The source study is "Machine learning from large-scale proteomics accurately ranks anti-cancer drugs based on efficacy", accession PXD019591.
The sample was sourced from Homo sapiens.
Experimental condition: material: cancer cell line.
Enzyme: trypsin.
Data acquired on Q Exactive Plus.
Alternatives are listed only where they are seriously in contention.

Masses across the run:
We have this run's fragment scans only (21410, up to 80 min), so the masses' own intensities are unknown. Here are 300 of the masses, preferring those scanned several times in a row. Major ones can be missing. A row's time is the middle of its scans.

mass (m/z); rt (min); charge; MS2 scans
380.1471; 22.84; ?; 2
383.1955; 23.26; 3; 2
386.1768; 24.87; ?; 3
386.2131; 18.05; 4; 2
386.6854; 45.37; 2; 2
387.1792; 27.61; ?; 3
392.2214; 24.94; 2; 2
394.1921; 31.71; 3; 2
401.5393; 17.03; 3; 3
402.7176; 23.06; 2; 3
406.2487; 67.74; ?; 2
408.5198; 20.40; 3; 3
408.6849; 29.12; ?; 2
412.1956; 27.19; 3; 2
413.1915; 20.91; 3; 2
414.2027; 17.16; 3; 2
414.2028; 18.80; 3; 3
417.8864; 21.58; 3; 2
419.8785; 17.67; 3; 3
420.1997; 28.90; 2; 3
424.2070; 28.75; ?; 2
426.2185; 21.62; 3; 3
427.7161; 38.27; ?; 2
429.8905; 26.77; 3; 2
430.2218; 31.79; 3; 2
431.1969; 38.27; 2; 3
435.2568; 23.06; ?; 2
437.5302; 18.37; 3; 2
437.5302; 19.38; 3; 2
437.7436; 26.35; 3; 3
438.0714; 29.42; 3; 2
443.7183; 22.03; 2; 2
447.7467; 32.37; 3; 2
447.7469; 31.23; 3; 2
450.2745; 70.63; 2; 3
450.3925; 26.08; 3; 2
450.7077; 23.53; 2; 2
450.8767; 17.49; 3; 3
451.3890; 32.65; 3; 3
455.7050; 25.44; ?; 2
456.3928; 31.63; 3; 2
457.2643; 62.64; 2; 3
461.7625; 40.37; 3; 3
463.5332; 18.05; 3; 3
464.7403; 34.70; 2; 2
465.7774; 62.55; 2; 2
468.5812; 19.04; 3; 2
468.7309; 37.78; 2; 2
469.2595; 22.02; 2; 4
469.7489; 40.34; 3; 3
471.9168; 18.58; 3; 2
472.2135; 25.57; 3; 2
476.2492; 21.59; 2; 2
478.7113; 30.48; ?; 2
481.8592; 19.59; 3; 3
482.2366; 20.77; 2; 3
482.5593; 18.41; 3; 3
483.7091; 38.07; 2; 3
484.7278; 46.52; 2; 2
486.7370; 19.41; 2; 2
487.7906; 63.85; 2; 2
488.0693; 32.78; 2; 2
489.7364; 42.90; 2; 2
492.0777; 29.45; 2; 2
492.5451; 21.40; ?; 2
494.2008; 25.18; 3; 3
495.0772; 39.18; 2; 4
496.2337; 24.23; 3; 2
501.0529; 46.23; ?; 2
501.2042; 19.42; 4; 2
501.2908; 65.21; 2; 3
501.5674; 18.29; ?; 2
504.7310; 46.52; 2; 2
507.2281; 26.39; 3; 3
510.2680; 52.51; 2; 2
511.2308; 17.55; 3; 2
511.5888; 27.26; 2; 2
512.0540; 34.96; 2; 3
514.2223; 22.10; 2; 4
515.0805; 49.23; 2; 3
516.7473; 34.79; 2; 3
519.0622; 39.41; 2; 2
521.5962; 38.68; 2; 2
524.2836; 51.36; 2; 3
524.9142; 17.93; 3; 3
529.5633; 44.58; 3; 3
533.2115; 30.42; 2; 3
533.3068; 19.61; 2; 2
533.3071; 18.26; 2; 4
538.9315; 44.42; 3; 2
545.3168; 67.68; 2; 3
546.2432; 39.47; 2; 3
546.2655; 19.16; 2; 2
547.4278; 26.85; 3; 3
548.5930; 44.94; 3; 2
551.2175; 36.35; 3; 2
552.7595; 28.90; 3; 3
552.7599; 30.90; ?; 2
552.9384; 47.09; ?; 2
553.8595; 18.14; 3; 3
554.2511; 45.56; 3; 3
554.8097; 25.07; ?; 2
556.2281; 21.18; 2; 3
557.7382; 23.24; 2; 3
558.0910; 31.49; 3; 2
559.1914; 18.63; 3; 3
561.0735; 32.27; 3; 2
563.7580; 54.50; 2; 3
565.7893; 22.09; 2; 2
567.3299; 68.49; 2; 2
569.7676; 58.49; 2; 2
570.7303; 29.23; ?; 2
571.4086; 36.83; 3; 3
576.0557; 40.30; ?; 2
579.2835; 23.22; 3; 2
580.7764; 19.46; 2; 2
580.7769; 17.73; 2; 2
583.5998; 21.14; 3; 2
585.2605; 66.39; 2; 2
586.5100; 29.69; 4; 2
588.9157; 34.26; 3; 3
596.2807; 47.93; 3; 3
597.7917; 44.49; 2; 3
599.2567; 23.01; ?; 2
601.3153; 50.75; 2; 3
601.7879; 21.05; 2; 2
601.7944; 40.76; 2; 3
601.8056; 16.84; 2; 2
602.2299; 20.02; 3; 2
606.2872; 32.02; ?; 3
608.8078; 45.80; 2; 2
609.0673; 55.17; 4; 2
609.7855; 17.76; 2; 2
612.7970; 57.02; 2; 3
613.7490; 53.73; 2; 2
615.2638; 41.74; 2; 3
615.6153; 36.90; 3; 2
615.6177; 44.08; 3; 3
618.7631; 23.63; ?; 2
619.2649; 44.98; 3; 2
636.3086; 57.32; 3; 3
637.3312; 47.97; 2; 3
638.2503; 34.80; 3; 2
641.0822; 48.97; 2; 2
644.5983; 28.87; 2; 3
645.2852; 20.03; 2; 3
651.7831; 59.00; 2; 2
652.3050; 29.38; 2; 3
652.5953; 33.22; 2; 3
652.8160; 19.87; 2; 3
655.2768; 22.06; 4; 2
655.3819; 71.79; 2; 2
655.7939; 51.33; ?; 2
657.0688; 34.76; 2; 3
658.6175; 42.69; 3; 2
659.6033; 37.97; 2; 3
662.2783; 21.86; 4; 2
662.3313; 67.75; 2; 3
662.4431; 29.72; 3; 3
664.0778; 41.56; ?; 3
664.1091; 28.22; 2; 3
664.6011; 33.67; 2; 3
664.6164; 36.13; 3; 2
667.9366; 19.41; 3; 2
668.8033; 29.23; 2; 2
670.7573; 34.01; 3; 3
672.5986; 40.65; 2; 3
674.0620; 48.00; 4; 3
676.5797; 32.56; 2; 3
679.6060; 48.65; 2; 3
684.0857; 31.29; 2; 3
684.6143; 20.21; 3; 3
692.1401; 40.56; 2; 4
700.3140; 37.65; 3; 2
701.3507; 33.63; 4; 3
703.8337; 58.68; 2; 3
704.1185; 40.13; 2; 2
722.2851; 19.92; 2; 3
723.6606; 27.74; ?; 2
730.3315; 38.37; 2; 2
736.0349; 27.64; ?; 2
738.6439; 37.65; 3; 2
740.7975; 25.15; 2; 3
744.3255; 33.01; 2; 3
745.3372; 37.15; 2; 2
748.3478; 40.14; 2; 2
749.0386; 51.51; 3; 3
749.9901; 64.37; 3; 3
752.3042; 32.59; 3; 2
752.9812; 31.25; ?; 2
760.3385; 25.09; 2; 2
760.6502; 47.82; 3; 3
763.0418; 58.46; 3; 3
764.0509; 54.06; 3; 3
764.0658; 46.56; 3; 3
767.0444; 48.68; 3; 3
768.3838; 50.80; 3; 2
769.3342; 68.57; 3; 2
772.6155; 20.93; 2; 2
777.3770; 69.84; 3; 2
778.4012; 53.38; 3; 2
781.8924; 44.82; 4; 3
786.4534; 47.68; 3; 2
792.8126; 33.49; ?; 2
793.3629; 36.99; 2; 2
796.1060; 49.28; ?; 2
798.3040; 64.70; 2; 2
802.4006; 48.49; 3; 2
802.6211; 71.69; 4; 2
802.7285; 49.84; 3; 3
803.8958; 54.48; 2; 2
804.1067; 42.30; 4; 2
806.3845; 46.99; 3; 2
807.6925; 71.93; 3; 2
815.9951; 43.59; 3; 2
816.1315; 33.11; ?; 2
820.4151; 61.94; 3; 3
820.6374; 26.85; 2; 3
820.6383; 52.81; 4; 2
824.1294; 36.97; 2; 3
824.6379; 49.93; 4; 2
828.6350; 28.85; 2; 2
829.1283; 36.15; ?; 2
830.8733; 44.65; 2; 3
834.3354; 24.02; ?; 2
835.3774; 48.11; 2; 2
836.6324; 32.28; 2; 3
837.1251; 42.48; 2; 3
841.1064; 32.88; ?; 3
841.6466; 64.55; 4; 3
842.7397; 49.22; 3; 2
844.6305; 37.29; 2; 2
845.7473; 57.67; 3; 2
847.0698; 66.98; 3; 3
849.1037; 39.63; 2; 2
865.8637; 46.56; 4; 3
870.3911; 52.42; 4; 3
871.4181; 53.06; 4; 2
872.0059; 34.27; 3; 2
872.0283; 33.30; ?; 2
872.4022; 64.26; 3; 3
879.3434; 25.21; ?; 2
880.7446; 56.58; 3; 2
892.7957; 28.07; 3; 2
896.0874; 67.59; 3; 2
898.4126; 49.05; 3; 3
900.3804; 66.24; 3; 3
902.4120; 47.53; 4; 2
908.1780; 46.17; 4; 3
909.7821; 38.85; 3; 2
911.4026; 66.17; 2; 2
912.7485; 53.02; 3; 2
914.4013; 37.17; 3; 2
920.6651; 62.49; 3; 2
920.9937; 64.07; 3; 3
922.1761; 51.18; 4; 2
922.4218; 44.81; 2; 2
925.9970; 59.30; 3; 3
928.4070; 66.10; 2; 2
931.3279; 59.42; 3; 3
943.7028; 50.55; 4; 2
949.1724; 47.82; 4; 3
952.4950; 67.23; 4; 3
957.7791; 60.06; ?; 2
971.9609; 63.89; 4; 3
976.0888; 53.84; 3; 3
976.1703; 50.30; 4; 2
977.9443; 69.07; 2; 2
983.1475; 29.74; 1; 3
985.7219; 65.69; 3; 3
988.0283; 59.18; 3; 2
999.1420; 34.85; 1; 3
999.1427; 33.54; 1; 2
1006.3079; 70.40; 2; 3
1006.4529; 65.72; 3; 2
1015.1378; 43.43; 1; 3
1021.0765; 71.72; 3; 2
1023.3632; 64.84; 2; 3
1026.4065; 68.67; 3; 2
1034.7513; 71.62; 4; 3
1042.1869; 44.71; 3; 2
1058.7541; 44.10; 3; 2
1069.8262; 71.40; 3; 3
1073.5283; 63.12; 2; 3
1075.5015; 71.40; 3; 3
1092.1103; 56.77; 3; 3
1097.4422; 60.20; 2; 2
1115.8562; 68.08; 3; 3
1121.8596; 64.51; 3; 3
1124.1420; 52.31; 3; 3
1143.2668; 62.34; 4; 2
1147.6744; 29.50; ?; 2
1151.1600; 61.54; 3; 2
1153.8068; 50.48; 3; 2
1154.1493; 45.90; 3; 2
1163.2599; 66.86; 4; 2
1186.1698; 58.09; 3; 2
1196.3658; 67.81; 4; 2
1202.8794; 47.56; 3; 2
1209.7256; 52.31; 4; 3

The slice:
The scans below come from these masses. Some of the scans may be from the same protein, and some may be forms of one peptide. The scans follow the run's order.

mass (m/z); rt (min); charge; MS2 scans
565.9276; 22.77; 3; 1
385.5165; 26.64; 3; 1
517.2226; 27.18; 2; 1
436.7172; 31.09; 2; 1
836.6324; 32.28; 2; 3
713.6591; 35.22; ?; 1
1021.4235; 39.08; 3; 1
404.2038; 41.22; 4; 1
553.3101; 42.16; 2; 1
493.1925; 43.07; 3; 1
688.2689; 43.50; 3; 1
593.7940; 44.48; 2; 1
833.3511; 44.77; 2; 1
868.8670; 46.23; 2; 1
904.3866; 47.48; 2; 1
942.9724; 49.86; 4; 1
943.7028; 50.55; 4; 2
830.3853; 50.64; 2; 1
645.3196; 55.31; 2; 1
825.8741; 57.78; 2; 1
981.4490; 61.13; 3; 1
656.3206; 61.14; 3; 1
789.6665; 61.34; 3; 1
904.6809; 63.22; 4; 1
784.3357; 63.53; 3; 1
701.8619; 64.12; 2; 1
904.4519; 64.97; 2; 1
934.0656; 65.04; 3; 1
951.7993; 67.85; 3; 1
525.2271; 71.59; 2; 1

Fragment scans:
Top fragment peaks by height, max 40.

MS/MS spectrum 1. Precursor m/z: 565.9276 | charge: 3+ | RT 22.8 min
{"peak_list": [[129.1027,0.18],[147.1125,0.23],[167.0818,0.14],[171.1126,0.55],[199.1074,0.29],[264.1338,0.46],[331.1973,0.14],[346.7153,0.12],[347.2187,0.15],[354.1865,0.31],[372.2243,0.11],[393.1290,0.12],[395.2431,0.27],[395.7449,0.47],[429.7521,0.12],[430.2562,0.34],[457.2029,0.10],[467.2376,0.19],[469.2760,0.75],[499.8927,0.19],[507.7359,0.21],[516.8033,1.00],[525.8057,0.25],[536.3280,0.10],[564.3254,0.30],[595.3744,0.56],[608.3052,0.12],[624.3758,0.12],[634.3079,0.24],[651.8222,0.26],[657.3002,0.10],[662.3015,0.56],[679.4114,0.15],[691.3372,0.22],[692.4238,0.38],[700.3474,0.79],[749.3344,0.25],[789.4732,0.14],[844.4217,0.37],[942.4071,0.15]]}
Ranked matches:
* PTPSGTNVGSSGRS[Phospho]PSK (moderate, 65%)
* PTPSGTNVGS[Phospho]SGRSPSK (very weak, 10%)
* PTPSGTNVGSS[Phospho]GRSPSK (very weak, 10%)
Protein: Protein transport protein Sec61 subunit beta (SEC61B, P60468)
Peaks accounted for (first sequence): 147.1125 is y1 +K; 331.1973 is y3 +PS; 942.4071 is y9; 657.3002 is y13++; 749.3344 is y15++ +PS; 499.8927 is y15+++; 199.1074 is b2 +PT; 129.1027 is y1-H2O; 844.4217 is y9-H3PO4; 608.3052 is y13-H3PO4++; 651.8222 is y14-H3PO4++; 700.3474 is y15-H3PO4++; 634.3079 is b14-H3PO4++; 171.1126 is a2; 457.2029 is internal PSGTN

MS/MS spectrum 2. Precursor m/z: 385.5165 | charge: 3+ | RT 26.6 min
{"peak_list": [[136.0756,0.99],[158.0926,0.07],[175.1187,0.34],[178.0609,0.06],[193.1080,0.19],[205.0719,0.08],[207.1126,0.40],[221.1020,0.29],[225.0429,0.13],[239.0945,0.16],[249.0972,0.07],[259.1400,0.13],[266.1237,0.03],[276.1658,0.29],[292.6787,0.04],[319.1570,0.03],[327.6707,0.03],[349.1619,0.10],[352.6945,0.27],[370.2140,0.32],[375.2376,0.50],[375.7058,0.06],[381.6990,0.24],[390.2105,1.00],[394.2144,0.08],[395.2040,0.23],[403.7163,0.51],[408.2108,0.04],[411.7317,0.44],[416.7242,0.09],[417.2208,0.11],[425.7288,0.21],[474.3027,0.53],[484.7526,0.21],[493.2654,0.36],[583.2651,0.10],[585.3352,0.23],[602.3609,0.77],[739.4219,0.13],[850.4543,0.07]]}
Ranked matches:
* AYT[Phospho]HQVVTR (very strong, 99%)
Protein: Cyclin-dependent kinase 7 (CDK7, P50613)
Peaks accounted for: 175.1187 is y1 +R; 276.1658 is y2 +T; 375.2376 is y3 +V; 474.3027 is y4 +V; 602.3609 is y5 +Q; 739.4219 is y6 +H; 370.2140 is y6++; 158.0926 is y1-NH3; 259.1400 is y2-NH3; 585.3352 is y5-NH3; 292.6787 is y5-H2O++; 411.7317 is y7-H3PO4++; 493.2654 is y8-H3PO4++; 583.2651 is b5-H3PO4; 207.1126 is a2; 266.1237 is internal HQ; 136.0756 is imm. Y

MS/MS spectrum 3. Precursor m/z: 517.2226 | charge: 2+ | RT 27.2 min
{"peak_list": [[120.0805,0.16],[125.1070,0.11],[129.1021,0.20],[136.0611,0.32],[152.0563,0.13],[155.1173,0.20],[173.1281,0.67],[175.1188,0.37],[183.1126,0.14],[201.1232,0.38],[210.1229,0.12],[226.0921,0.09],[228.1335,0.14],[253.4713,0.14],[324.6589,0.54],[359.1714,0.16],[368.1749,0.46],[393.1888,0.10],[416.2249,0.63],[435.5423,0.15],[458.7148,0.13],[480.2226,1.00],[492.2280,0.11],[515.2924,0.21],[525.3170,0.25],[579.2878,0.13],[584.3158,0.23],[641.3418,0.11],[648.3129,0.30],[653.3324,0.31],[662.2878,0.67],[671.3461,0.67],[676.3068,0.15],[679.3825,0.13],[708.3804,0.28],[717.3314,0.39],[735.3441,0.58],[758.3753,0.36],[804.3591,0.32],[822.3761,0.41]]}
Ranked matches:
* LSSS[Phospho]VSAM[Oxidation]R (very strong, 98%)
Protein: CLIP-associating protein 2 (CLASP2, O75122)
Peaks accounted for: 175.1188 is y1 +R; 393.1888 is y3 +AM[Oxidation]; 480.2226 is y4 +S; 579.2878 is y5 +V; 201.1232 is b2 +LS; 416.2249 is y4-CH4SO; 515.2924 is y5-CH4SO; 648.3129 is y6-H3PO4; 324.6589 is y6-H3PO4++; 735.3441 is y7-H3PO4; 368.1749 is y7-H3PO4++; 822.3761 is y8-H3PO4; 183.1126 is b2-H2O; 173.1281 is a2

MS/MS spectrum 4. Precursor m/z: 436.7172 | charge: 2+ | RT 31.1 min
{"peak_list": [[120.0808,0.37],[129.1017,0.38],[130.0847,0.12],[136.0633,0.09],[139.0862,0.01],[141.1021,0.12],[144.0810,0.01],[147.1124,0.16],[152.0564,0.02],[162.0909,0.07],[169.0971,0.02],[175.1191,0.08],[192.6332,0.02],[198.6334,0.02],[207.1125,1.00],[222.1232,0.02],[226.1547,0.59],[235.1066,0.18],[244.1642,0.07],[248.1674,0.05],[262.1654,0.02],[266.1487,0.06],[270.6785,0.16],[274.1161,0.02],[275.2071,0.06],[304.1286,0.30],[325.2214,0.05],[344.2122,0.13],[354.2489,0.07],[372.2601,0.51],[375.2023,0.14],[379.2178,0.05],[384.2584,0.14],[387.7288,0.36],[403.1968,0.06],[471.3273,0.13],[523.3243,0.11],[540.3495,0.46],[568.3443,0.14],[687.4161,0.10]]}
Ranked matches:
* SFS[Phospho]VPKK (very strong, 99%)
Protein: Protein furry homolog (FRY, Q5TBA9)
Peaks accounted for: 147.1124 is y1 +K; 275.2071 is y2 +K; 372.2601 is y3 +P; 471.3273 is y4 +V; 235.1066 is b2 +SF; 129.1017 is y1-H2O; 130.0847 is y1-NH3; 354.2489 is y3-H2O; 540.3495 is y5-H3PO4; 270.6785 is y5-H3PO4++; 687.4161 is y6-H3PO4; 344.2122 is y6-H3PO4++; 304.1286 is b3-H3PO4; 403.1968 is b4-H3PO4; 207.1125 is a2; 387.7288 is p-H3PO4++; 226.1547 is internal PK; 325.2214 is internal VPK; 120.0808 is imm. F

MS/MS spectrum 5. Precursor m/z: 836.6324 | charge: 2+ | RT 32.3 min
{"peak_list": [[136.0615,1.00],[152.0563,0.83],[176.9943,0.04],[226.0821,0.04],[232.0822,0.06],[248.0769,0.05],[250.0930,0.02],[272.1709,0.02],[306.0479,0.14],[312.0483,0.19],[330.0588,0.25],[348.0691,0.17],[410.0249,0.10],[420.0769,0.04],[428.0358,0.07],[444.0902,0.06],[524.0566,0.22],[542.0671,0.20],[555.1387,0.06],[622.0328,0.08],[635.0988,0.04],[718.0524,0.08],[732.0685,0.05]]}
Ranked matches: not identified

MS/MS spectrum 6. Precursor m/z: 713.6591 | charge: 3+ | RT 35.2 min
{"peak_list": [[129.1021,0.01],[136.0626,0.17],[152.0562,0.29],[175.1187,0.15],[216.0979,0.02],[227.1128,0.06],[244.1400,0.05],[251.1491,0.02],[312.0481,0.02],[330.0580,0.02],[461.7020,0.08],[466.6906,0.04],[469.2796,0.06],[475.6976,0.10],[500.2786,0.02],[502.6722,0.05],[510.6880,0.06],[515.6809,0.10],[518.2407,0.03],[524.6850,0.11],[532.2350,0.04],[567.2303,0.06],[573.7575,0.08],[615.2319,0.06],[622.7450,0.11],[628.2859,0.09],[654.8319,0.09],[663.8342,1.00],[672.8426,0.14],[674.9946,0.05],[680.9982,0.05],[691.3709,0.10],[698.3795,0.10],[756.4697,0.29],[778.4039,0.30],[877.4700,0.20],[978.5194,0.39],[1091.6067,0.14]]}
Ranked matches:
* NDC[Carbamidomethyl]RS[Phospho]PTHLTVSSTNTLR (strong, 85%)
Protein: Probable JmjC domain-containing histone demethylation protein 2C (JMJD1C, Q15652)
Peaks accounted for: 175.1187 is y1 +R; 691.3709 is y6; 778.4039 is y7 +S; 877.4700 is y8 +V; 978.5194 is y9 +T; 1091.6067 is y10 +L; 524.6850 is b8++; 615.2319 is b5-H3PO4; 475.6976 is b8-H3PO4++; 515.6809 is b8-H2O++; 532.2350 is b9-H3PO4++; 622.7450 is b10-H2O++; 680.9982 is p-H3PO4+++

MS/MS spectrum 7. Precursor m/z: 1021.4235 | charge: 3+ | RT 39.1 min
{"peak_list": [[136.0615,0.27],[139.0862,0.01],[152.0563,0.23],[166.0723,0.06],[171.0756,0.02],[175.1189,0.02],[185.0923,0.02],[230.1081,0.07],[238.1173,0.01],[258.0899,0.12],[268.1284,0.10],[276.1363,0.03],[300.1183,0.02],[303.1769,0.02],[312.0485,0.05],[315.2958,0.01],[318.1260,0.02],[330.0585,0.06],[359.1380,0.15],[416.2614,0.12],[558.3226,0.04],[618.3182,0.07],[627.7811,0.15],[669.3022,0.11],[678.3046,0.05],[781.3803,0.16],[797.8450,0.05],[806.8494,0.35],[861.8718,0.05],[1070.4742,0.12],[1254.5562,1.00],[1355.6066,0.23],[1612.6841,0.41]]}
Ranked matches:
* M[Oxidation]KS[Phospho]SSSVTTSETQPC[Carbamidomethyl]TPSSSDYSDLQR (very weak, 20%)
* M[Oxidation]KSS[Phospho]SSVTTSETQPC[Carbamidomethyl]TPSSSDYSDLQR (very weak, 15%)
* M[Oxidation]KSSSS[Phospho]VTTSETQPC[Carbamidomethyl]TPSSSDYSDLQR (very weak, 15%)
* M[Oxidation]KSSS[Phospho]SVTTSETQPC[Carbamidomethyl]TPSSSDYSDLQR (very weak, 15%)
Protein: Vasodilator-stimulated phosphoprotein (VASP, P50552), if the peptide is right
Peaks accounted for (first sequence): 175.1189 is y1 +R; 303.1769 is y2 +Q; 416.2614 is y3 +L; 618.3182 is y5 +SD; 781.3803 is y6 +Y; 1070.4742 is y9 +SSD; 1254.5562 is y11 +PS; 627.7811 is y11++; 1355.6066 is y12 +T; 678.3046 is y12++; 1612.6841 is y14 +PC[Carbamidomethyl]; 806.8494 is y14++; 276.1363 is b2 +M[Oxidation]K; 669.3022 is y12-H2O++; 797.8450 is y14-H2O++; 861.8718 is y15-H2O++; 185.0923 is internal PS; 258.0899 is internal PC[Carbamidomethyl]; 300.1183 is internal TSE-H2O; 318.1260 is internal TSE; 359.1380 is internal PC[Carbamidomethyl]T

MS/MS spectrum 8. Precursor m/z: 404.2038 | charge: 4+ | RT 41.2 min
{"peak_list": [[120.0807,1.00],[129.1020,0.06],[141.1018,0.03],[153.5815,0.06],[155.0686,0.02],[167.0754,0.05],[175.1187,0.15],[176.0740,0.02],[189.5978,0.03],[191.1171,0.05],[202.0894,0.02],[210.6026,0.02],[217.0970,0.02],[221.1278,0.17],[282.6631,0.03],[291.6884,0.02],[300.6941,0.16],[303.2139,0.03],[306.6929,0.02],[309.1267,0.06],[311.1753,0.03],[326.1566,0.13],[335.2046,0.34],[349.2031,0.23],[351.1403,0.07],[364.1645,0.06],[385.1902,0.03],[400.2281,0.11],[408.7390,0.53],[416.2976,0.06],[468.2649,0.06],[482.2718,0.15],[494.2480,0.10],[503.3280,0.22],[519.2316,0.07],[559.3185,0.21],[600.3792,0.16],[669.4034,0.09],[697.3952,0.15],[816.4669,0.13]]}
Ranked matches:
* NNRPAFFS[Phospho]PSLKR (very strong, 99%)
Protein: Uncharacterized protein KIAA0930 (KIAA0930, Q6ICG6)
Peaks accounted for: 175.1187 is y1 +R; 303.2139 is y2 +K; 416.2976 is y3 +L; 503.3280 is y4 +S; 600.3792 is y5 +P; 300.6941 is y5++; 385.1902 is b3 +NNR; 291.6884 is y5-H2O++; 669.4034 is y6-H3PO4; 335.2046 is y6-H3PO4++; 816.4669 is y7-H3PO4; 408.7390 is y7-H3PO4++; 482.2718 is y8-H3PO4++; 120.0807 is imm. F

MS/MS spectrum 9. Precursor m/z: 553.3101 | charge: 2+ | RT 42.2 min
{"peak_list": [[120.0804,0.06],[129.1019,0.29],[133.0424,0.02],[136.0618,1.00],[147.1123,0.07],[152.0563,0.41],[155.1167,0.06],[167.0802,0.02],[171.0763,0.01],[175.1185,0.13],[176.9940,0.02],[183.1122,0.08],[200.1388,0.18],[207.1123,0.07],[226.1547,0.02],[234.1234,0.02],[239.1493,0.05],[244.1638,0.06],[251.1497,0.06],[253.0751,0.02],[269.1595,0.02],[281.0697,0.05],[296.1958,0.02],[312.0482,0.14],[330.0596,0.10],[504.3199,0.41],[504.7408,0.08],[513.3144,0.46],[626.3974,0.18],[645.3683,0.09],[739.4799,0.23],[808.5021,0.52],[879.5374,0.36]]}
Ranked matches:
* KAS[Phospho]LLPLQR (very strong, 99%)
Protein: Ankyrin repeat domain-containing protein 33B (ANKRD33B, A6NCL7)
Peaks accounted for: 175.1185 is y1 +R; 513.3144 is y4 +PLQ; 626.3974 is y5 +L; 739.4799 is y6 +L; 200.1388 is b2 +KA; 808.5021 is y7-H3PO4; 879.5374 is y8-H3PO4; 183.1122 is b2-NH3; 269.1595 is b3-H3PO4; 504.3199 is p-H3PO4++

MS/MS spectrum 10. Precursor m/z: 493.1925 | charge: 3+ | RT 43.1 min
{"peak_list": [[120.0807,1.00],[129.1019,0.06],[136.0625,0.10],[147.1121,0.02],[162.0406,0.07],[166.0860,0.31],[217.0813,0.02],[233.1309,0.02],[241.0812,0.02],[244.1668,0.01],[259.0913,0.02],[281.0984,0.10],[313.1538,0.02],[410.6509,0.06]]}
Ranked matches:
* KS[Phospho]HSANDSEEFF (very weak, 35%)
* KSHS[Phospho]ANDSEEFF (very weak, 25%)
* KSHSANDS[Phospho]EEFF (very weak, 10%)
Protein: Uncharacterized protein KIAA0930 (KIAA0930, Q6ICG6), if the peptide is right
Peaks accounted for (first sequence): 166.0860 is y1 +F; 313.1538 is y2 +F; 217.0813 is b3++ +KS[Phospho]H; 410.6509 is b7++; 241.0812 is internal EE-H2O; 259.0913 is internal EE; 120.0807 is imm. F

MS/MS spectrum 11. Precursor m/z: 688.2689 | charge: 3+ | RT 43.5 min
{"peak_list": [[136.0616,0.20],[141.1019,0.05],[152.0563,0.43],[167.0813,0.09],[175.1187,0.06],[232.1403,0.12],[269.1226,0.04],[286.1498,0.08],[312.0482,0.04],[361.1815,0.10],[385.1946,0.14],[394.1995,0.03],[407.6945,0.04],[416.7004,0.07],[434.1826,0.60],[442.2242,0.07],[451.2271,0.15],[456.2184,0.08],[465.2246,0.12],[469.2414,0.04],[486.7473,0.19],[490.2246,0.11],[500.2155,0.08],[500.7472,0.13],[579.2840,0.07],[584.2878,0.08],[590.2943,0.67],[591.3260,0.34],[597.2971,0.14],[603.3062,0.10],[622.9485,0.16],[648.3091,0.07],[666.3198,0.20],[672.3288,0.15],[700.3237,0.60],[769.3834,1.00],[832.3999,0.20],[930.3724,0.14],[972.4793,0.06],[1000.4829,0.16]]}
Ranked matches:
* ERVPDS[Phospho]PS[Phospho]PAPS[Phospho]LEEGR (very strong, 98%)
Protein: Dachshund homolog 1 (DACH1, Q9UI36)
Peaks accounted for: 175.1187 is y1 +R; 232.1403 is y2 +G; 361.1815 is y3 +E; 490.2246 is y4 +E; 603.3062 is y5 +L; 434.1826 is y7++ +PS[Phospho]; 286.1498 is b2 +ER; 597.2971 is b5 +VPD; 672.3288 is y6-H3PO4; 769.3834 is y7-H3PO4; 385.1946 is y7-H3PO4++; 469.2414 is y9-H3PO4++; 269.1226 is b2-NH3; 579.2840 is b5-H2O; 666.3198 is b6-H3PO4; 930.3724 is b8-H3PO4

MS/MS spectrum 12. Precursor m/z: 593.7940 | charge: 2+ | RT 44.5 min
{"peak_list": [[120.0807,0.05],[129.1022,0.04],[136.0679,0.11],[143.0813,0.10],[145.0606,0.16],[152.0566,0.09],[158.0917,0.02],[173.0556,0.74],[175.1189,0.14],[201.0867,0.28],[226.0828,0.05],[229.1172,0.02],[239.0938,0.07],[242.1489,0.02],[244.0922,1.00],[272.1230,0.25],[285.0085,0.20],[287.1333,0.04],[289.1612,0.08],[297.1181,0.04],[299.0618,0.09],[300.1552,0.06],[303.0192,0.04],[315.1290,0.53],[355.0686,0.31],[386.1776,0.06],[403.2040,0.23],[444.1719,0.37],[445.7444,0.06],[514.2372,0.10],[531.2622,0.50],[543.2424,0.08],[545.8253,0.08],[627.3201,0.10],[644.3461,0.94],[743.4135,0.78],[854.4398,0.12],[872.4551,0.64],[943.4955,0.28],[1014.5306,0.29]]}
Ranked matches: no confident match

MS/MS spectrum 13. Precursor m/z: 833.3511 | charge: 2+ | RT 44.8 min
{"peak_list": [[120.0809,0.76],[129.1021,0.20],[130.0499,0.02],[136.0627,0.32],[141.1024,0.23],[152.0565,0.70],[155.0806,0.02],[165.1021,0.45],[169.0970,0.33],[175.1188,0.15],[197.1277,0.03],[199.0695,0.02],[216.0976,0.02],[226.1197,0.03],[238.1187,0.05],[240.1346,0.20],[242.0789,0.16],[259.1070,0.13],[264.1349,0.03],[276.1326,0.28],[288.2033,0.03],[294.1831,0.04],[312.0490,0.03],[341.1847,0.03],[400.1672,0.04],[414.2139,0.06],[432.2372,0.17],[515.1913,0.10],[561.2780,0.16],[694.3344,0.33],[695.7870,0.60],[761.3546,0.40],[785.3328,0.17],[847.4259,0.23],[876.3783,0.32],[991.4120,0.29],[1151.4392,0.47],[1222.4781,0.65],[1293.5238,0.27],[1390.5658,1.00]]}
Ranked matches:
* FQPAAC[Carbamidomethyl]DDAEEAWR (very strong, 99%)
Protein: Protein furry homolog (FRY, Q5TBA9)
Peaks accounted for: 175.1188 is y1 +R; 432.2372 is y3 +AW; 561.2780 is y4 +E; 761.3546 is y6 +AE; 876.3783 is y7 +D; 991.4120 is y8 +D; 1151.4392 is y9 +C[Carbamidomethyl]; 1222.4781 is y10 +A; 1293.5238 is y11 +A; 1390.5658 is y12 +P; 695.7870 is y12++; 276.1326 is b2 +FQ; 259.1070 is b2-NH3; 141.1024 is internal PA-CO; 169.0970 is internal PA; 226.1197 is internal QP; 240.1346 is internal PAA; 400.1672 is internal PAAC[Carbamidomethyl]; 515.1913 is internal PAAC[Carbamidomethyl]D; 120.0809 is imm. F

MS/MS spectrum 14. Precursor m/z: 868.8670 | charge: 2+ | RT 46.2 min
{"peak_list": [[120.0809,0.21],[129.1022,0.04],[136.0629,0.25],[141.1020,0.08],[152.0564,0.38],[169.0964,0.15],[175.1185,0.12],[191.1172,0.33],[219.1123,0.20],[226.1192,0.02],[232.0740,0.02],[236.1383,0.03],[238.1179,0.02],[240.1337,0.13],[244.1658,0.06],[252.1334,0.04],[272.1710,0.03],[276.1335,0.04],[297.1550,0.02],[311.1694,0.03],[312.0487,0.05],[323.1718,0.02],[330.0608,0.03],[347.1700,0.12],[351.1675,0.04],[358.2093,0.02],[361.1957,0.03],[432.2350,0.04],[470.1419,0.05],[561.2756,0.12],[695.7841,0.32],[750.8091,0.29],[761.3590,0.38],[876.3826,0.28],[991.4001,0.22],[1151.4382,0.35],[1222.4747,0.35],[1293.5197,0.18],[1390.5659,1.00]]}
Relative to scan 13, this peptide measures about 71.03 Da heavier. Recurring here: that scan's y6, y7, y8, y9, y10, y11, y12 and y12++. Moved by the same mass: scan 13's b2 to 347.1700 (b3 here).
Ranked matches:
* AFQPAAC[Carbamidomethyl]DDAEEAWR (very strong, 99%)
Protein: Protein furry homolog (FRY, Q5TBA9)
Peaks accounted for: 175.1185 is y1 +R; 361.1957 is y2 +W; 432.2350 is y3 +A; 561.2756 is y4 +E; 761.3590 is y6 +AE; 876.3826 is y7 +D; 991.4001 is y8 +D; 1151.4382 is y9 +C[Carbamidomethyl]; 1222.4747 is y10 +A; 1293.5197 is y11 +A; 1390.5659 is y12 +P; 695.7841 is y12++; 219.1123 is b2 +AF; 347.1700 is b3 +Q; 750.8091 is y13-H2O++; 191.1172 is a2; 141.1020 is internal PA-CO; 169.0964 is internal PA; 226.1192 is internal QP; 232.0740 is internal AC[Carbamidomethyl]; 240.1337 is internal PAA; 276.1335 is internal FQ; 297.1550 is internal QPA; 120.0809 is imm. F

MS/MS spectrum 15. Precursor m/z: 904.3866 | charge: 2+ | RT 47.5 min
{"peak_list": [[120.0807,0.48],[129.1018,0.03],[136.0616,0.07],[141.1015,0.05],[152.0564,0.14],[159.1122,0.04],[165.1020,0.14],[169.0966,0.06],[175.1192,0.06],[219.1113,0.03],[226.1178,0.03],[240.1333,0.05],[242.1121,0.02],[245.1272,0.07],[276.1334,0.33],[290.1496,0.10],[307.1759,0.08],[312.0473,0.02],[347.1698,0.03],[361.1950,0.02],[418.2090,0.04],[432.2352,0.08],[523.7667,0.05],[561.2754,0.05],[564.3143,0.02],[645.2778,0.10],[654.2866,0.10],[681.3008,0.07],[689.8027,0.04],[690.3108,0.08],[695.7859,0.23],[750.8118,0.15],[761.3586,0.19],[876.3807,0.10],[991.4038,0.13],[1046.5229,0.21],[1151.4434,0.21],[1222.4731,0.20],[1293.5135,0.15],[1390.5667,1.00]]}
Relative to scan 14, this peptide measures about 71.04 Da heavier. Recurring here: scan 14's y6, y7, y8, y9, y10, y11, y12 and y12++. Shifted by that mass: that scan's b2 to 290.1496 (b3 here), b3 to 418.2090 (b4 here).
Ranked matches:
* AAFQPAAC[Carbamidomethyl]DDAEEAWR (very strong, 99%)
Protein: Protein furry homolog (FRY, Q5TBA9)
Peaks accounted for: 175.1192 is y1 +R; 361.1950 is y2 +W; 432.2352 is y3 +A; 561.2754 is y4 +E; 690.3108 is y5 +E; 761.3586 is y6 +A; 876.3807 is y7 +D; 991.4038 is y8 +D; 1151.4434 is y9 +C[Carbamidomethyl]; 1222.4731 is y10 +A; 1293.5135 is y11 +A; 1390.5667 is y12 +P; 695.7859 is y12++; 290.1496 is b3 +AAF; 418.2090 is b4 +Q; 750.8118 is y13-H2O++; 141.1015 is internal PA-CO; 169.0966 is internal PA; 219.1113 is internal AF; 226.1178 is internal QP; 240.1333 is internal PAA; 276.1334 is internal FQ; 347.1698 is internal AFQ; 120.0807 is imm. F

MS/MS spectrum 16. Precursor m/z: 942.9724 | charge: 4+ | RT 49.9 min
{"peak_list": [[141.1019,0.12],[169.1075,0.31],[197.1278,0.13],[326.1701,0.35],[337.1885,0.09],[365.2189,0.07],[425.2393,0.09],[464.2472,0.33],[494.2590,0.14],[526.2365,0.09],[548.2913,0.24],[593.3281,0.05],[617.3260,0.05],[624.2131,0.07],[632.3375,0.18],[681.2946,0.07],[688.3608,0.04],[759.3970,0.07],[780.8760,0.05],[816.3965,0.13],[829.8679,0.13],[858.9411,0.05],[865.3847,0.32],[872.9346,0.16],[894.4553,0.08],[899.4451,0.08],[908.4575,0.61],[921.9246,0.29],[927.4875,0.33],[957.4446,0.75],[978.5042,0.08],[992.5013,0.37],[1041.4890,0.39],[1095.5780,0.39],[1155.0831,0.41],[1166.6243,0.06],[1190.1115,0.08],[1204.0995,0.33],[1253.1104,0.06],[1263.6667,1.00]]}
Ranked matches: no reliable match

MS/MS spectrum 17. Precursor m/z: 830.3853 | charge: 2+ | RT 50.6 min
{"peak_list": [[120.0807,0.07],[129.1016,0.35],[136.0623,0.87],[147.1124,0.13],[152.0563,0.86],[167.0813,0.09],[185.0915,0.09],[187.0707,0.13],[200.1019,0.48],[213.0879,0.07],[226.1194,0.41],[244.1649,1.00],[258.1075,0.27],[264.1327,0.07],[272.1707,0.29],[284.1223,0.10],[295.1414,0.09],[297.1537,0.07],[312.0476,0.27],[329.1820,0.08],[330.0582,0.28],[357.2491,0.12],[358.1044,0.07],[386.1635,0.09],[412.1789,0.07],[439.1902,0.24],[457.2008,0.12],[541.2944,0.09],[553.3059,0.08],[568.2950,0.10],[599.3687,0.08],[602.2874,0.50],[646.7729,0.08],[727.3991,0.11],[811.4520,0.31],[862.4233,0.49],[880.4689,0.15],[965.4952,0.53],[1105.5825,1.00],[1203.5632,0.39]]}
Ranked matches:
* AAGAGEPQS[Phospho]PDELLPK (very strong, 99%)
Protein: Mitochondrial import receptor subunit TOM22 homolog (TOMM22, Q9NS69)
Peaks accounted for: 147.1124 is y1 +K; 244.1649 is y2 +P; 357.2491 is y3 +L; 599.3687 is y5 +EL; 811.4520 is y7 +PD; 1203.5632 is y10 +PQS[Phospho]; 602.2874 is y10++; 200.1019 is b3 +AAG; 457.2008 is b6 +AGE; 129.1016 is y1-H2O; 880.4689 is y8-H3PO4; 1105.5825 is y10-H3PO4; 439.1902 is b6-H2O; 185.0915 is internal PD-CO; 187.0707 is internal GE; 213.0879 is internal PD; 226.1194 is internal PQ; 258.1075 is internal AGE; 284.1223 is internal GEP; 412.1789 is internal GEPQ; 568.2950 is internal PDELL

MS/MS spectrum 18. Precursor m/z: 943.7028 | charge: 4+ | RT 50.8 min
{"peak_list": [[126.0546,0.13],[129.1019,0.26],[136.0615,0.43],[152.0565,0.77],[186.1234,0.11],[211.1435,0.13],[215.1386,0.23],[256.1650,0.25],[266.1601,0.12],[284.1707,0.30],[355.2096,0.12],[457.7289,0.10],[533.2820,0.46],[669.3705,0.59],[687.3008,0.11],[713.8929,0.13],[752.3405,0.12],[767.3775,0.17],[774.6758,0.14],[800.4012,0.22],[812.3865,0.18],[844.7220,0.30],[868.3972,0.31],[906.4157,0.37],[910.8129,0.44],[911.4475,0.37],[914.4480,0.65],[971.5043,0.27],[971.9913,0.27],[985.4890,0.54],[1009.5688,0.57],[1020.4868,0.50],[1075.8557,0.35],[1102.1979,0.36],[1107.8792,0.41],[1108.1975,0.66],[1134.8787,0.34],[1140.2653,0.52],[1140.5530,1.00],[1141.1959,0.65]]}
Ranked matches:
* AAIPPPVYEEQDRPRS[Phospho]PTGPSNSFLANMGGTVAHK (moderate, 65%)
* AAIPPPVY[Phospho]EEQDRPRSPTGPSNSFLANMGGTVAHK (very weak, 10%)
* AAIPPPVYEEQDRPRSPT[Phospho]GPSNSFLANMGGTVAHK (very weak, 10%)
Protein: Splicing factor 45 (RBM17, Q96I25)
Peaks accounted for (first sequence): 284.1707 is y2 +HK; 355.2096 is y3 +A; 669.3705 is y7; 800.4012 is y8 +M; 914.4480 is y9 +N; 457.7289 is y9++; 985.4890 is y10 +A; 767.3775 is y15++; 1108.1975 is y30+++; 1140.5530 is y31+++ +P; 256.1650 is b3 +AAI; 129.1019 is y1-H2O; 266.1601 is y2-H2O

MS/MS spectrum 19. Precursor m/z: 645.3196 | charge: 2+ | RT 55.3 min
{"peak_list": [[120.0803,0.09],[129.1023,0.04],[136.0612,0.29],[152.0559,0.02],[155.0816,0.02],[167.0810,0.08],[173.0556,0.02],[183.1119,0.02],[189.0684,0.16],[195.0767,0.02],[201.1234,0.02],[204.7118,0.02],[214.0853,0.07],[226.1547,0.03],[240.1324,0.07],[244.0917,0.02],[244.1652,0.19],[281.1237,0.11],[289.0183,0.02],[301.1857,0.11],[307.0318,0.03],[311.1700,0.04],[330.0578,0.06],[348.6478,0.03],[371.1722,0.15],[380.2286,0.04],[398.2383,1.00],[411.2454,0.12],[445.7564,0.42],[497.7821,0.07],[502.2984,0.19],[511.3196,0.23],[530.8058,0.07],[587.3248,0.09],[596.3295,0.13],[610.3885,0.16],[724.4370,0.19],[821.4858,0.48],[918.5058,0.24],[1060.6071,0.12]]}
Ranked matches:
* MGLS[Phospho]PNVLPGPK (very strong, 99%)
Protein: Dachshund homolog 1 (DACH1, Q9UI36)
Peaks accounted for: 244.1652 is y2 +PK; 301.1857 is y3 +G; 398.2383 is y4 +P; 511.3196 is y5 +L; 610.3885 is y6 +V; 724.4370 is y7 +N; 821.4858 is y8 +P; 411.2454 is y8++; 189.0684 is b2 +MG; 129.1023 is y1-H2O; 226.1547 is y2-H2O; 380.2286 is y4-H2O; 445.7564 is y9-H3PO4++; 502.2984 is y10-H3PO4++; 1060.6071 is y11-H3PO4; 530.8058 is y11-H3PO4++; 371.1722 is b4-H3PO4; 596.3295 is p-H3PO4++; 155.0816 is internal PG; 311.1700 is internal PNV

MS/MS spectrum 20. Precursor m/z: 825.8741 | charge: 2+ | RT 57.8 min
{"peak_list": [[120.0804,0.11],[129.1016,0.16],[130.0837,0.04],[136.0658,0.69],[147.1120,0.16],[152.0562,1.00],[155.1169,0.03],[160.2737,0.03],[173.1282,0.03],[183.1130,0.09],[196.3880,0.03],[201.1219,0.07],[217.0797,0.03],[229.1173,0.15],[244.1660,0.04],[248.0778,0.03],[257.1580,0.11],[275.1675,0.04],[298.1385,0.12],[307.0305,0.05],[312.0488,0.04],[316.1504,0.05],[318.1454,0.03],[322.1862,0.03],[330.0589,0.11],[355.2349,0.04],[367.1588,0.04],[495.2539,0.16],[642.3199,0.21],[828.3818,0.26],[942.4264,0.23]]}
Ranked matches:
* IDSLS[Phospho]LNGEFGYQK (strong, 90%)
* IDS[Phospho]LSLNGEFGYQK (very weak, 10%)
Protein: Sorting nexin-29 (SNX29, Q8TEQ0)
Peaks accounted for (first sequence): 147.1120 is y1 +K; 275.1675 is y2 +Q; 495.2539 is y4 +GY; 642.3199 is y5 +F; 828.3818 is y7 +GE; 942.4264 is y8 +N; 229.1173 is b2 +ID; 316.1504 is b3 +S; 129.1016 is y1-H2O; 130.0837 is y1-NH3; 257.1580 is y2-H2O; 298.1385 is b3-H2O; 201.1219 is a2; 120.0804 is imm. F

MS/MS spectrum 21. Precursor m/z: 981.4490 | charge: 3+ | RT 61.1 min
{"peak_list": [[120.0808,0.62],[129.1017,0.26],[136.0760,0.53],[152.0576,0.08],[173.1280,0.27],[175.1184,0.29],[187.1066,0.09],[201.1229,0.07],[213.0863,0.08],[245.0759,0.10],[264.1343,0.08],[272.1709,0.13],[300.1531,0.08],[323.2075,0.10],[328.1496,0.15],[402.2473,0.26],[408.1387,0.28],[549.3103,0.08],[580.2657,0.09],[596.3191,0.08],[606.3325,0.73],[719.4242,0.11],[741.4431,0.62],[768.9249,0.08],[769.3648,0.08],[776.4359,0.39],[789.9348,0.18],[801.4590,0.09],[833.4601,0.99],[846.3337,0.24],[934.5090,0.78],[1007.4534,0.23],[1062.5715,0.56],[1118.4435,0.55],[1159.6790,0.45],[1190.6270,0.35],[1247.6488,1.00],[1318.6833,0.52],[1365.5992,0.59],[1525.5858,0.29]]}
Ranked matches:
* VPADQS[Phospho]PAGSGAYEDVAGGAQTGGLGFNLR (strong, 90%)
Protein: Tyrosine-protein phosphatase non-receptor type 18 (PTPN18, Q99952)
Peaks accounted for: 175.1184 is y1 +R; 402.2473 is y3 +NL; 549.3103 is y4 +F; 606.3325 is y5 +G; 719.4242 is y6 +L; 776.4359 is y7 +G; 833.4601 is y8 +G; 934.5090 is y9 +T; 1062.5715 is y10 +Q; 1190.6270 is y12 +GA; 1247.6488 is y13 +G; 1318.6833 is y14 +A; 846.3337 is b8; 1118.4435 is b12; 1525.5858 is b15 +YED; 580.2657 is b6-H3PO4; 245.0759 is internal ED; 408.1387 is internal YED; 120.0808 is imm. F; 136.0760 is imm. Y

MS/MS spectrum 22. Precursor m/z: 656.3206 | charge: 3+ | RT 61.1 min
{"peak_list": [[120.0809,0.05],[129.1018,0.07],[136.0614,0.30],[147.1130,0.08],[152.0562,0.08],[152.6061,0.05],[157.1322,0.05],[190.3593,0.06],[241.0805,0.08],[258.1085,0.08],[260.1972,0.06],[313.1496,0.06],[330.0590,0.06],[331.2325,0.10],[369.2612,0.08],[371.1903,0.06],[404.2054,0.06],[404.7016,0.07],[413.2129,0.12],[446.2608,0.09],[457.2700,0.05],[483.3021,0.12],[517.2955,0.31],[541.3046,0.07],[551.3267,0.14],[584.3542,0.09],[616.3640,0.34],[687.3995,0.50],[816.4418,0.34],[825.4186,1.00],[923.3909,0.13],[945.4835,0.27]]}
Ranked matches:
* RVLNTGS[Phospho]DVEEAVADALK (strong, 85%)
* RVLNT[Phospho]GSDVEEAVADALK (very weak, 15%)
Protein: CLIP-associating protein 2 (CLASP2, O75122)
Peaks accounted for (first sequence): 147.1130 is y1 +K; 260.1972 is y2 +L; 331.2325 is y3 +A; 446.2608 is y4 +D; 517.2955 is y5 +A; 616.3640 is y6 +V; 687.3995 is y7 +A; 816.4418 is y8 +E; 945.4835 is y9 +E; 369.2612 is b3 +RVL; 483.3021 is b4 +N; 584.3542 is b5 +T; 923.3909 is b8 +GS[Phospho]D; 129.1018 is y1-H2O; 120.0809 is b2-NH3++; 825.4186 is b8-H3PO4; 413.2129 is b8-H3PO4++; 258.1085 is internal ADA; 371.1903 is internal EAVA

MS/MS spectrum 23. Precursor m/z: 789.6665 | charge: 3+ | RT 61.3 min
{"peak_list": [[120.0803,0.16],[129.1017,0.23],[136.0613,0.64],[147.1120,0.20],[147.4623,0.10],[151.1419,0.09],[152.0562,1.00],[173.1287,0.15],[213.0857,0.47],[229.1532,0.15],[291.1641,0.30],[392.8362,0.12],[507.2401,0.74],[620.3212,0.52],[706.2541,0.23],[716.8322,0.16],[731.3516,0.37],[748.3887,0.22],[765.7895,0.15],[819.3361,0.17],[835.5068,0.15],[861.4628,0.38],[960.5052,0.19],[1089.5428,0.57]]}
Ranked matches:
* M[Oxidation]SSFDAS[Phospho]LPDMNNLQISEGSK (very weak, 35%)
* M[Oxidation]S[Phospho]SFDASLPDMNNLQISEGSK (very weak, 30%)
* M[Oxidation]SS[Phospho]FDASLPDMNNLQISEGSK (very weak, 25%)
Protein: Protein furry homolog (FRY, Q5TBA9)
Peaks accounted for (first sequence): 147.1120 is y1 +K; 291.1641 is y3 +GS; 507.2401 is y5 +SE; 620.3212 is y6 +I; 748.3887 is y7 +Q; 861.4628 is y8 +L; 1089.5428 is y10 +NN; 716.8322 is y13++ +PDM; 129.1017 is y1-H2O; 731.3516 is y7-NH3; 213.0857 is internal PD; 120.0803 is imm. F

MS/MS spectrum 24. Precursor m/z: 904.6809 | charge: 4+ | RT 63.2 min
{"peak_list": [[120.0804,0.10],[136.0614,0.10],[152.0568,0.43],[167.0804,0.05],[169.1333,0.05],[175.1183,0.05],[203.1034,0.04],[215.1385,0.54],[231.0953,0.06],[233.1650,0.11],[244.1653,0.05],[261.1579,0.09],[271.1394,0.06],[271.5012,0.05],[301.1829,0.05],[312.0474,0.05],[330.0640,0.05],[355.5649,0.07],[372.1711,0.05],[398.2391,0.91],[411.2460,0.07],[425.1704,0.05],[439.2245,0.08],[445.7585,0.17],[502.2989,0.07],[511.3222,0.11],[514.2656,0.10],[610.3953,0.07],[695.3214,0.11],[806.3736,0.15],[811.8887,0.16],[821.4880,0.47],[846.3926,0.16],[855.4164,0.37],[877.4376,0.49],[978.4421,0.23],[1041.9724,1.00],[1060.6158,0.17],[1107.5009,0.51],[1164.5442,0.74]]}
Ranked matches:
* TESSSDRIPVHQNGLSMNQMLMGLS[Phospho]PNVLPGPK with an M+1 precursor (weak, 45%)
* TES[Phospho]SSDRIPVHQN[Deamidated]GLSMNQMLMGLSPNVLPGPK (very weak, 20%)
Protein: Dachshund homolog 1 (DACH1, Q9UI36), if the peptide is right
Peaks accounted for (first sequence): 244.1653 is y2 +PK; 301.1829 is y3 +G; 398.2391 is y4 +P; 511.3222 is y5 +L; 610.3953 is y6 +V; 821.4880 is y8 +PN; 411.2460 is y8++; 231.0953 is b2 +TE; 445.7585 is y9-H3PO4++; 502.2989 is y10-H3PO4++; 1060.6158 is y11-H3PO4; 846.3926 is b16-NH3++; 203.1034 is a2

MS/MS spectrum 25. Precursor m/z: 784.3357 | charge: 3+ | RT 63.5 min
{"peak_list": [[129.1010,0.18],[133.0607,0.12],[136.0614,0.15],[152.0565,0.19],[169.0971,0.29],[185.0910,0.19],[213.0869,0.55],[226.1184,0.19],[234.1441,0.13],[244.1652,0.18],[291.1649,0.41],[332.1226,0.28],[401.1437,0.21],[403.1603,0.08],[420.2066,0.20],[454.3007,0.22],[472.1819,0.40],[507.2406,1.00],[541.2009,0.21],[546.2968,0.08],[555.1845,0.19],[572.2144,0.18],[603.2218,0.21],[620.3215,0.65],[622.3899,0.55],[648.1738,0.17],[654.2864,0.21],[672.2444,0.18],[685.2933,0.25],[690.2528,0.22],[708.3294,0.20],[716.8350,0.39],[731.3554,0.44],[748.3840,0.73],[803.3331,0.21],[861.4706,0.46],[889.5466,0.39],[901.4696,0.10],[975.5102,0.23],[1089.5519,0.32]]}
Ranked matches:
* MS[Phospho]SFDASLPDMNNLQISEGSK (weak, 45%)
* MSS[Phospho]FDASLPDMNNLQISEGSK (weak, 40%)
* MSSFDAS[Phospho]LPDMNNLQISEGSK (very weak, 15%)
Protein: Protein furry homolog (FRY, Q5TBA9)
Peaks accounted for (first sequence): 234.1441 is y2 +SK; 291.1649 is y3 +G; 420.2066 is y4 +E; 507.2406 is y5 +S; 620.3215 is y6 +I; 748.3840 is y7 +Q; 861.4706 is y8 +L; 975.5102 is y9 +N; 1089.5519 is y10 +N; 716.8350 is y13++ +PDM; 648.1738 is b5; 129.1010 is y1-H2O; 731.3554 is y7-NH3; 708.3294 is y13-NH3++; 185.0910 is internal PD-CO; 213.0869 is internal PD; 572.2144 is internal PDMNN; 685.2933 is internal PDMNNL

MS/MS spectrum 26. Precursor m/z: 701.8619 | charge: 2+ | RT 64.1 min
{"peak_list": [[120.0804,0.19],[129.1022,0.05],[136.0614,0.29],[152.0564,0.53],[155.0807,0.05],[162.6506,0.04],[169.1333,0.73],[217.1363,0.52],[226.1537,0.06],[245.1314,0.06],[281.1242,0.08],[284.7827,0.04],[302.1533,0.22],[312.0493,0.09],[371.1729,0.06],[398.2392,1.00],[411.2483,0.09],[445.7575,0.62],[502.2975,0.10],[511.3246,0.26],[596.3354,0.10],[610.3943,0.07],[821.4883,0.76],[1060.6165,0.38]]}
Relative to scan 19, this peptide measures about 113.08 Da heavier. The peaks in common include that scan's y4, y5, y6, y8 and y8++. Moved by the same mass: that scan's b2 to 302.1533 (b3 here).
Ranked matches:
* LMGLS[Phospho]PNVLPGPK (very strong, 99%)
Protein: Dachshund homolog 1 (DACH1, Q9UI36)
Peaks accounted for: 398.2392 is y4; 511.3246 is y5 +L; 610.3943 is y6 +V; 821.4883 is y8 +PN; 411.2483 is y8++; 245.1314 is b2 +LM; 302.1533 is b3 +G; 129.1022 is y1-H2O; 226.1537 is y2-H2O; 445.7575 is y9-H3PO4++; 502.2975 is y10-H3PO4++; 1060.6165 is y11-H3PO4; 596.3354 is y12-H3PO4++; 217.1363 is a2; 155.0807 is internal PG

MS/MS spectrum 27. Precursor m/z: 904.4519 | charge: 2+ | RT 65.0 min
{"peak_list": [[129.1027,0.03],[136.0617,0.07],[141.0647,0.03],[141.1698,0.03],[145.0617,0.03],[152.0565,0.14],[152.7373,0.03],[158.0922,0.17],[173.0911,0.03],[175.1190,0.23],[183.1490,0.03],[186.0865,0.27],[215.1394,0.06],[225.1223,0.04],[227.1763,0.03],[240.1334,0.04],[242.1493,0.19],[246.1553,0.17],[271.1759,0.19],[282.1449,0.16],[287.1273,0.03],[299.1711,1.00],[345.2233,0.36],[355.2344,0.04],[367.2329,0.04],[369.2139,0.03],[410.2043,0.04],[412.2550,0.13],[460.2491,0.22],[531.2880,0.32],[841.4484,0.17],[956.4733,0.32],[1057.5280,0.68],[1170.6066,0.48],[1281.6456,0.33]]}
Ranked matches:
* NALLQLTDS[Phospho]QIADVAR (very strong, 99%)
Protein: U5 small nuclear ribonucleoprotein 200 kDa helicase (SNRNP200, O75643)
Peaks accounted for: 175.1190 is y1 +R; 246.1553 is y2 +A; 345.2233 is y3 +V; 460.2491 is y4 +D; 531.2880 is y5 +A; 186.0865 is b2 +NA; 299.1711 is b3 +L; 412.2550 is b4 +L; 841.4484 is y8-H3PO4; 956.4733 is y9-H3PO4; 1057.5280 is y10-H3PO4; 1170.6066 is y11-H3PO4; 282.1449 is b3-NH3; 158.0922 is a2; 271.1759 is a3; 215.1394 is internal LT; 227.1763 is internal LL; 242.1493 is internal LQ; 355.2344 is internal LLQ

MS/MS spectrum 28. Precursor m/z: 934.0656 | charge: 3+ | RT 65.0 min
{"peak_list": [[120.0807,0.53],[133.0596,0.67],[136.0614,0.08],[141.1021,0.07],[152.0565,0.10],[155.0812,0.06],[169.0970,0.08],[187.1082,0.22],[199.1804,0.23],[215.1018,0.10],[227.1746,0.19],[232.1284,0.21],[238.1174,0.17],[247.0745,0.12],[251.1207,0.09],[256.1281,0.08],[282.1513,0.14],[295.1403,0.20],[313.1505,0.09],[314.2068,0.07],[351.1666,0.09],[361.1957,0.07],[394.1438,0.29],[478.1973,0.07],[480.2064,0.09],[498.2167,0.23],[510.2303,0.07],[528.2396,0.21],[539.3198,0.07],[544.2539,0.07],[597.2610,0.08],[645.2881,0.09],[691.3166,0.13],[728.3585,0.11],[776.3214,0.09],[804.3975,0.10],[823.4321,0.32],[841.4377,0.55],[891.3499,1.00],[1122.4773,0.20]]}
Ranked matches:
* LLSPAGSSGAPASPAC[Carbamidomethyl]SS[Phospho]PPSSEFMDVN (weak, 45%)
* LLSPAGSSGAPAS[Phospho]PAC[Carbamidomethyl]SSPPSSEFMDVN (very weak, 30%)
* LLSPAGSSGAPASPAC[Carbamidomethyl]S[Phospho]SPPSSEFMDVN (very weak, 10%)
Protein: Ubiquitin carboxyl-terminal hydrolase 11 (USP11, P51784)
Peaks accounted for (first sequence): 133.0596 is y1 +N; 232.1284 is y2 +V; 478.1973 is y4 +MD; 1122.4773 is y10; 227.1746 is b2 +LL; 314.2068 is b3 +S; 539.3198 is b6 +PAG; 841.4377 is b10; 215.1018 is y2-NH3; 823.4321 is b10-H2O; 199.1804 is a2; 141.1021 is internal PA-CO; 169.0970 is internal PA; 238.1174 is internal SPA-H2O; 247.0745 is internal MD; 256.1281 is internal SPA; 313.1505 is internal SPAG; 394.1438 is internal FMD; 498.2167 is internal PPSSE; 645.2881 is internal PPSSEF; 120.0807 is imm. F

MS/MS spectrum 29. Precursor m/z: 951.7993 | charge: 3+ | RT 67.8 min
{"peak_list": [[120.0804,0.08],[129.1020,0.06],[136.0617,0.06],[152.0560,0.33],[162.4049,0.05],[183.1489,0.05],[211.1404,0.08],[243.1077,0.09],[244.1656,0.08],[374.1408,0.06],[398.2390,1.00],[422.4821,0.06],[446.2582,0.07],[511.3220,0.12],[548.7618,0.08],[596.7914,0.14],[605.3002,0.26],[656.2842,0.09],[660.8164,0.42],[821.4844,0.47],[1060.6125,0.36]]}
Ranked matches:
* IPVHQNGLSMNQMLMGLS[Phospho]PNVLPGPK with an M+1 precursor (weak, 40%)
* IPVHQN[Deamidated]GLS[Phospho]MNQMLMGLSPNVLPGPK (very weak, 15%)
Protein: Dachshund homolog 1 (DACH1, Q9UI36), if the peptide is right
Peaks accounted for (first sequence): 244.1656 is y2 +PK; 398.2390 is y4 +PG; 511.3220 is y5 +L; 821.4844 is y8 +PNV; 211.1404 is b2 +IP; 129.1020 is y1-H2O; 1060.6125 is y11-H3PO4; 183.1489 is a2; 243.1077 is internal QN

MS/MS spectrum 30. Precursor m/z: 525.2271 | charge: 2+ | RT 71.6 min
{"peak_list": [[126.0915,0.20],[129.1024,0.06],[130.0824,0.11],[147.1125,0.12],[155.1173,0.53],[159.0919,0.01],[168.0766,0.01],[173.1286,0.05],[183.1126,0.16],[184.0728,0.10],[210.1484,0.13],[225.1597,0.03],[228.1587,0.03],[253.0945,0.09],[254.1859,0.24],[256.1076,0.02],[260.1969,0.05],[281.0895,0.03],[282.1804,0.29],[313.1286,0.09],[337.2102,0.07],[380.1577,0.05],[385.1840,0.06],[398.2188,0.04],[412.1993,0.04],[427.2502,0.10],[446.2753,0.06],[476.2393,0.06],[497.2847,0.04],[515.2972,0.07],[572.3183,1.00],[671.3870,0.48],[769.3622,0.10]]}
Ranked matches:
* S[Phospho]LVGS[Phospho]WLK (very strong, 99%)
Protein: Uncharacterized protein KIAA0930 (KIAA0930, Q6ICG6)
Peaks accounted for: 147.1125 is y1 +K; 260.1969 is y2 +L; 446.2753 is y3 +W; 769.3622 is y6 +VGS[Phospho]; 385.1840 is y6++; 281.0895 is b2 +S[Phospho]L; 380.1577 is b3 +V; 129.1024 is y1-H2O; 515.2972 is y4-H3PO4; 572.3183 is y5-H3PO4; 671.3870 is y6-H3PO4; 183.1126 is b2-H3PO4; 282.1804 is b3-H3PO4; 253.0945 is a2; 476.2393 is p-H3PO4++; 159.0919 is imm. W

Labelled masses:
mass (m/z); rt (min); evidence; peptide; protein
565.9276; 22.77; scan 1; PTPSGTNVGSSGRS[Phospho]PSK (site uncertain); SEC61B
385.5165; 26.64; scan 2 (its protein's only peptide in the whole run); AYT[Phospho]HQVVTR; CDK7 (rests on one peptide)
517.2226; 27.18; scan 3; LSSS[Phospho]VSAM[Oxidation]R; CLASP2
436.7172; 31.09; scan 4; SFS[Phospho]VPKK; FRY
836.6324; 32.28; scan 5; unlabelled; -
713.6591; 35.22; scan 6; NDC[Carbamidomethyl]RS[Phospho]PTHLTVSSTNTLR; JMJD1C
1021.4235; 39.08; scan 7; M[Oxidation]KS[Phospho]SSSVTTSETQPC[Carbamidomethyl]TPSSSDYSDLQR (only a guess); VASP, if the peptide is right
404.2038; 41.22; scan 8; NNRPAFFS[Phospho]PSLKR; KIAA0930
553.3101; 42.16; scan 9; KAS[Phospho]LLPLQR; ANKRD33B
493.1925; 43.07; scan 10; KS[Phospho]HSANDSEEFF (only a guess); KIAA0930, if the peptide is right
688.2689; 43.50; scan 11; ERVPDS[Phospho]PS[Phospho]PAPS[Phospho]LEEGR; DACH1
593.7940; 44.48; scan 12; unlabelled; -
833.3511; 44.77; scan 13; FQPAAC[Carbamidomethyl]DDAEEAWR; FRY
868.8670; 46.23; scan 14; AFQPAAC[Carbamidomethyl]DDAEEAWR; FRY
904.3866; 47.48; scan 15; AAFQPAAC[Carbamidomethyl]DDAEEAWR; FRY
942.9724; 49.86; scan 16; unlabelled; -
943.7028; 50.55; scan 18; AAIPPPVYEEQDRPRS[Phospho]PTGPSNSFLANMGGTVAHK (site uncertain); RBM17
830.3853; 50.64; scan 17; AAGAGEPQS[Phospho]PDELLPK; TOMM22
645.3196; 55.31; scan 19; MGLS[Phospho]PNVLPGPK; DACH1
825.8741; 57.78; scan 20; IDSLS[Phospho]LNGEFGYQK (site uncertain); SNX29
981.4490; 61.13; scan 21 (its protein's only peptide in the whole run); VPADQS[Phospho]PAGSGAYEDVAGGAQTGGLGFNLR; PTPN18 (rests on one peptide)
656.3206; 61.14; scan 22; RVLNTGS[Phospho]DVEEAVADALK (site uncertain); CLASP2
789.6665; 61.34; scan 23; M[Oxidation]SSFDAS[Phospho]LPDMNNLQISEGSK (site uncertain); FRY
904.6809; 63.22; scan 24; TESSSDRIPVHQNGLSMNQMLMGLS[Phospho]PNVLPGPK with an M+1 precursor (only a guess); DACH1, if the peptide is right
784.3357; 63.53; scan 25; MS[Phospho]SFDASLPDMNNLQISEGSK (site uncertain); FRY
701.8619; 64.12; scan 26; LMGLS[Phospho]PNVLPGPK; DACH1
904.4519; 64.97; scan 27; NALLQLTDS[Phospho]QIADVAR; SNRNP200
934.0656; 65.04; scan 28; LLSPAGSSGAPASPAC[Carbamidomethyl]SS[Phospho]PPSSEFMDVN (site uncertain); USP11
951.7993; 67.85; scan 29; IPVHQNGLSMNQMLMGLS[Phospho]PNVLPGPK with an M+1 precursor (only a guess); DACH1, if the peptide is right
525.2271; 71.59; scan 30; S[Phospho]LVGS[Phospho]WLK; KIAA0930

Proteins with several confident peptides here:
- Scans 3 and 22: 2 peptides of CLIP-associating protein 2 (CLASP2, O75122). These scans cover residues 582-607 of its 1294 residues.
- Scans 4, 13, 14, 15, 23 and 25: 5 peptides of Protein furry homolog (FRY, Q5TBA9). These scans cover residues 1981-1987, 2573-2593 and 2670-2685 of its 3013 residues.
- Scans 8 and 30: 2 peptides of Uncharacterized protein KIAA0930 (KIAA0930, Q6ICG6). These scans cover residues 297-309 and 358-365 of its 404 residues. Scan 10 may belong here too.
- Scans 11, 19 and 26: 3 peptides of Dachshund homolog 1 (DACH1, Q9UI36). These scans cover residues 486-502 and 543-555 of its 758 residues. Scans 24 and 29 may belong here too.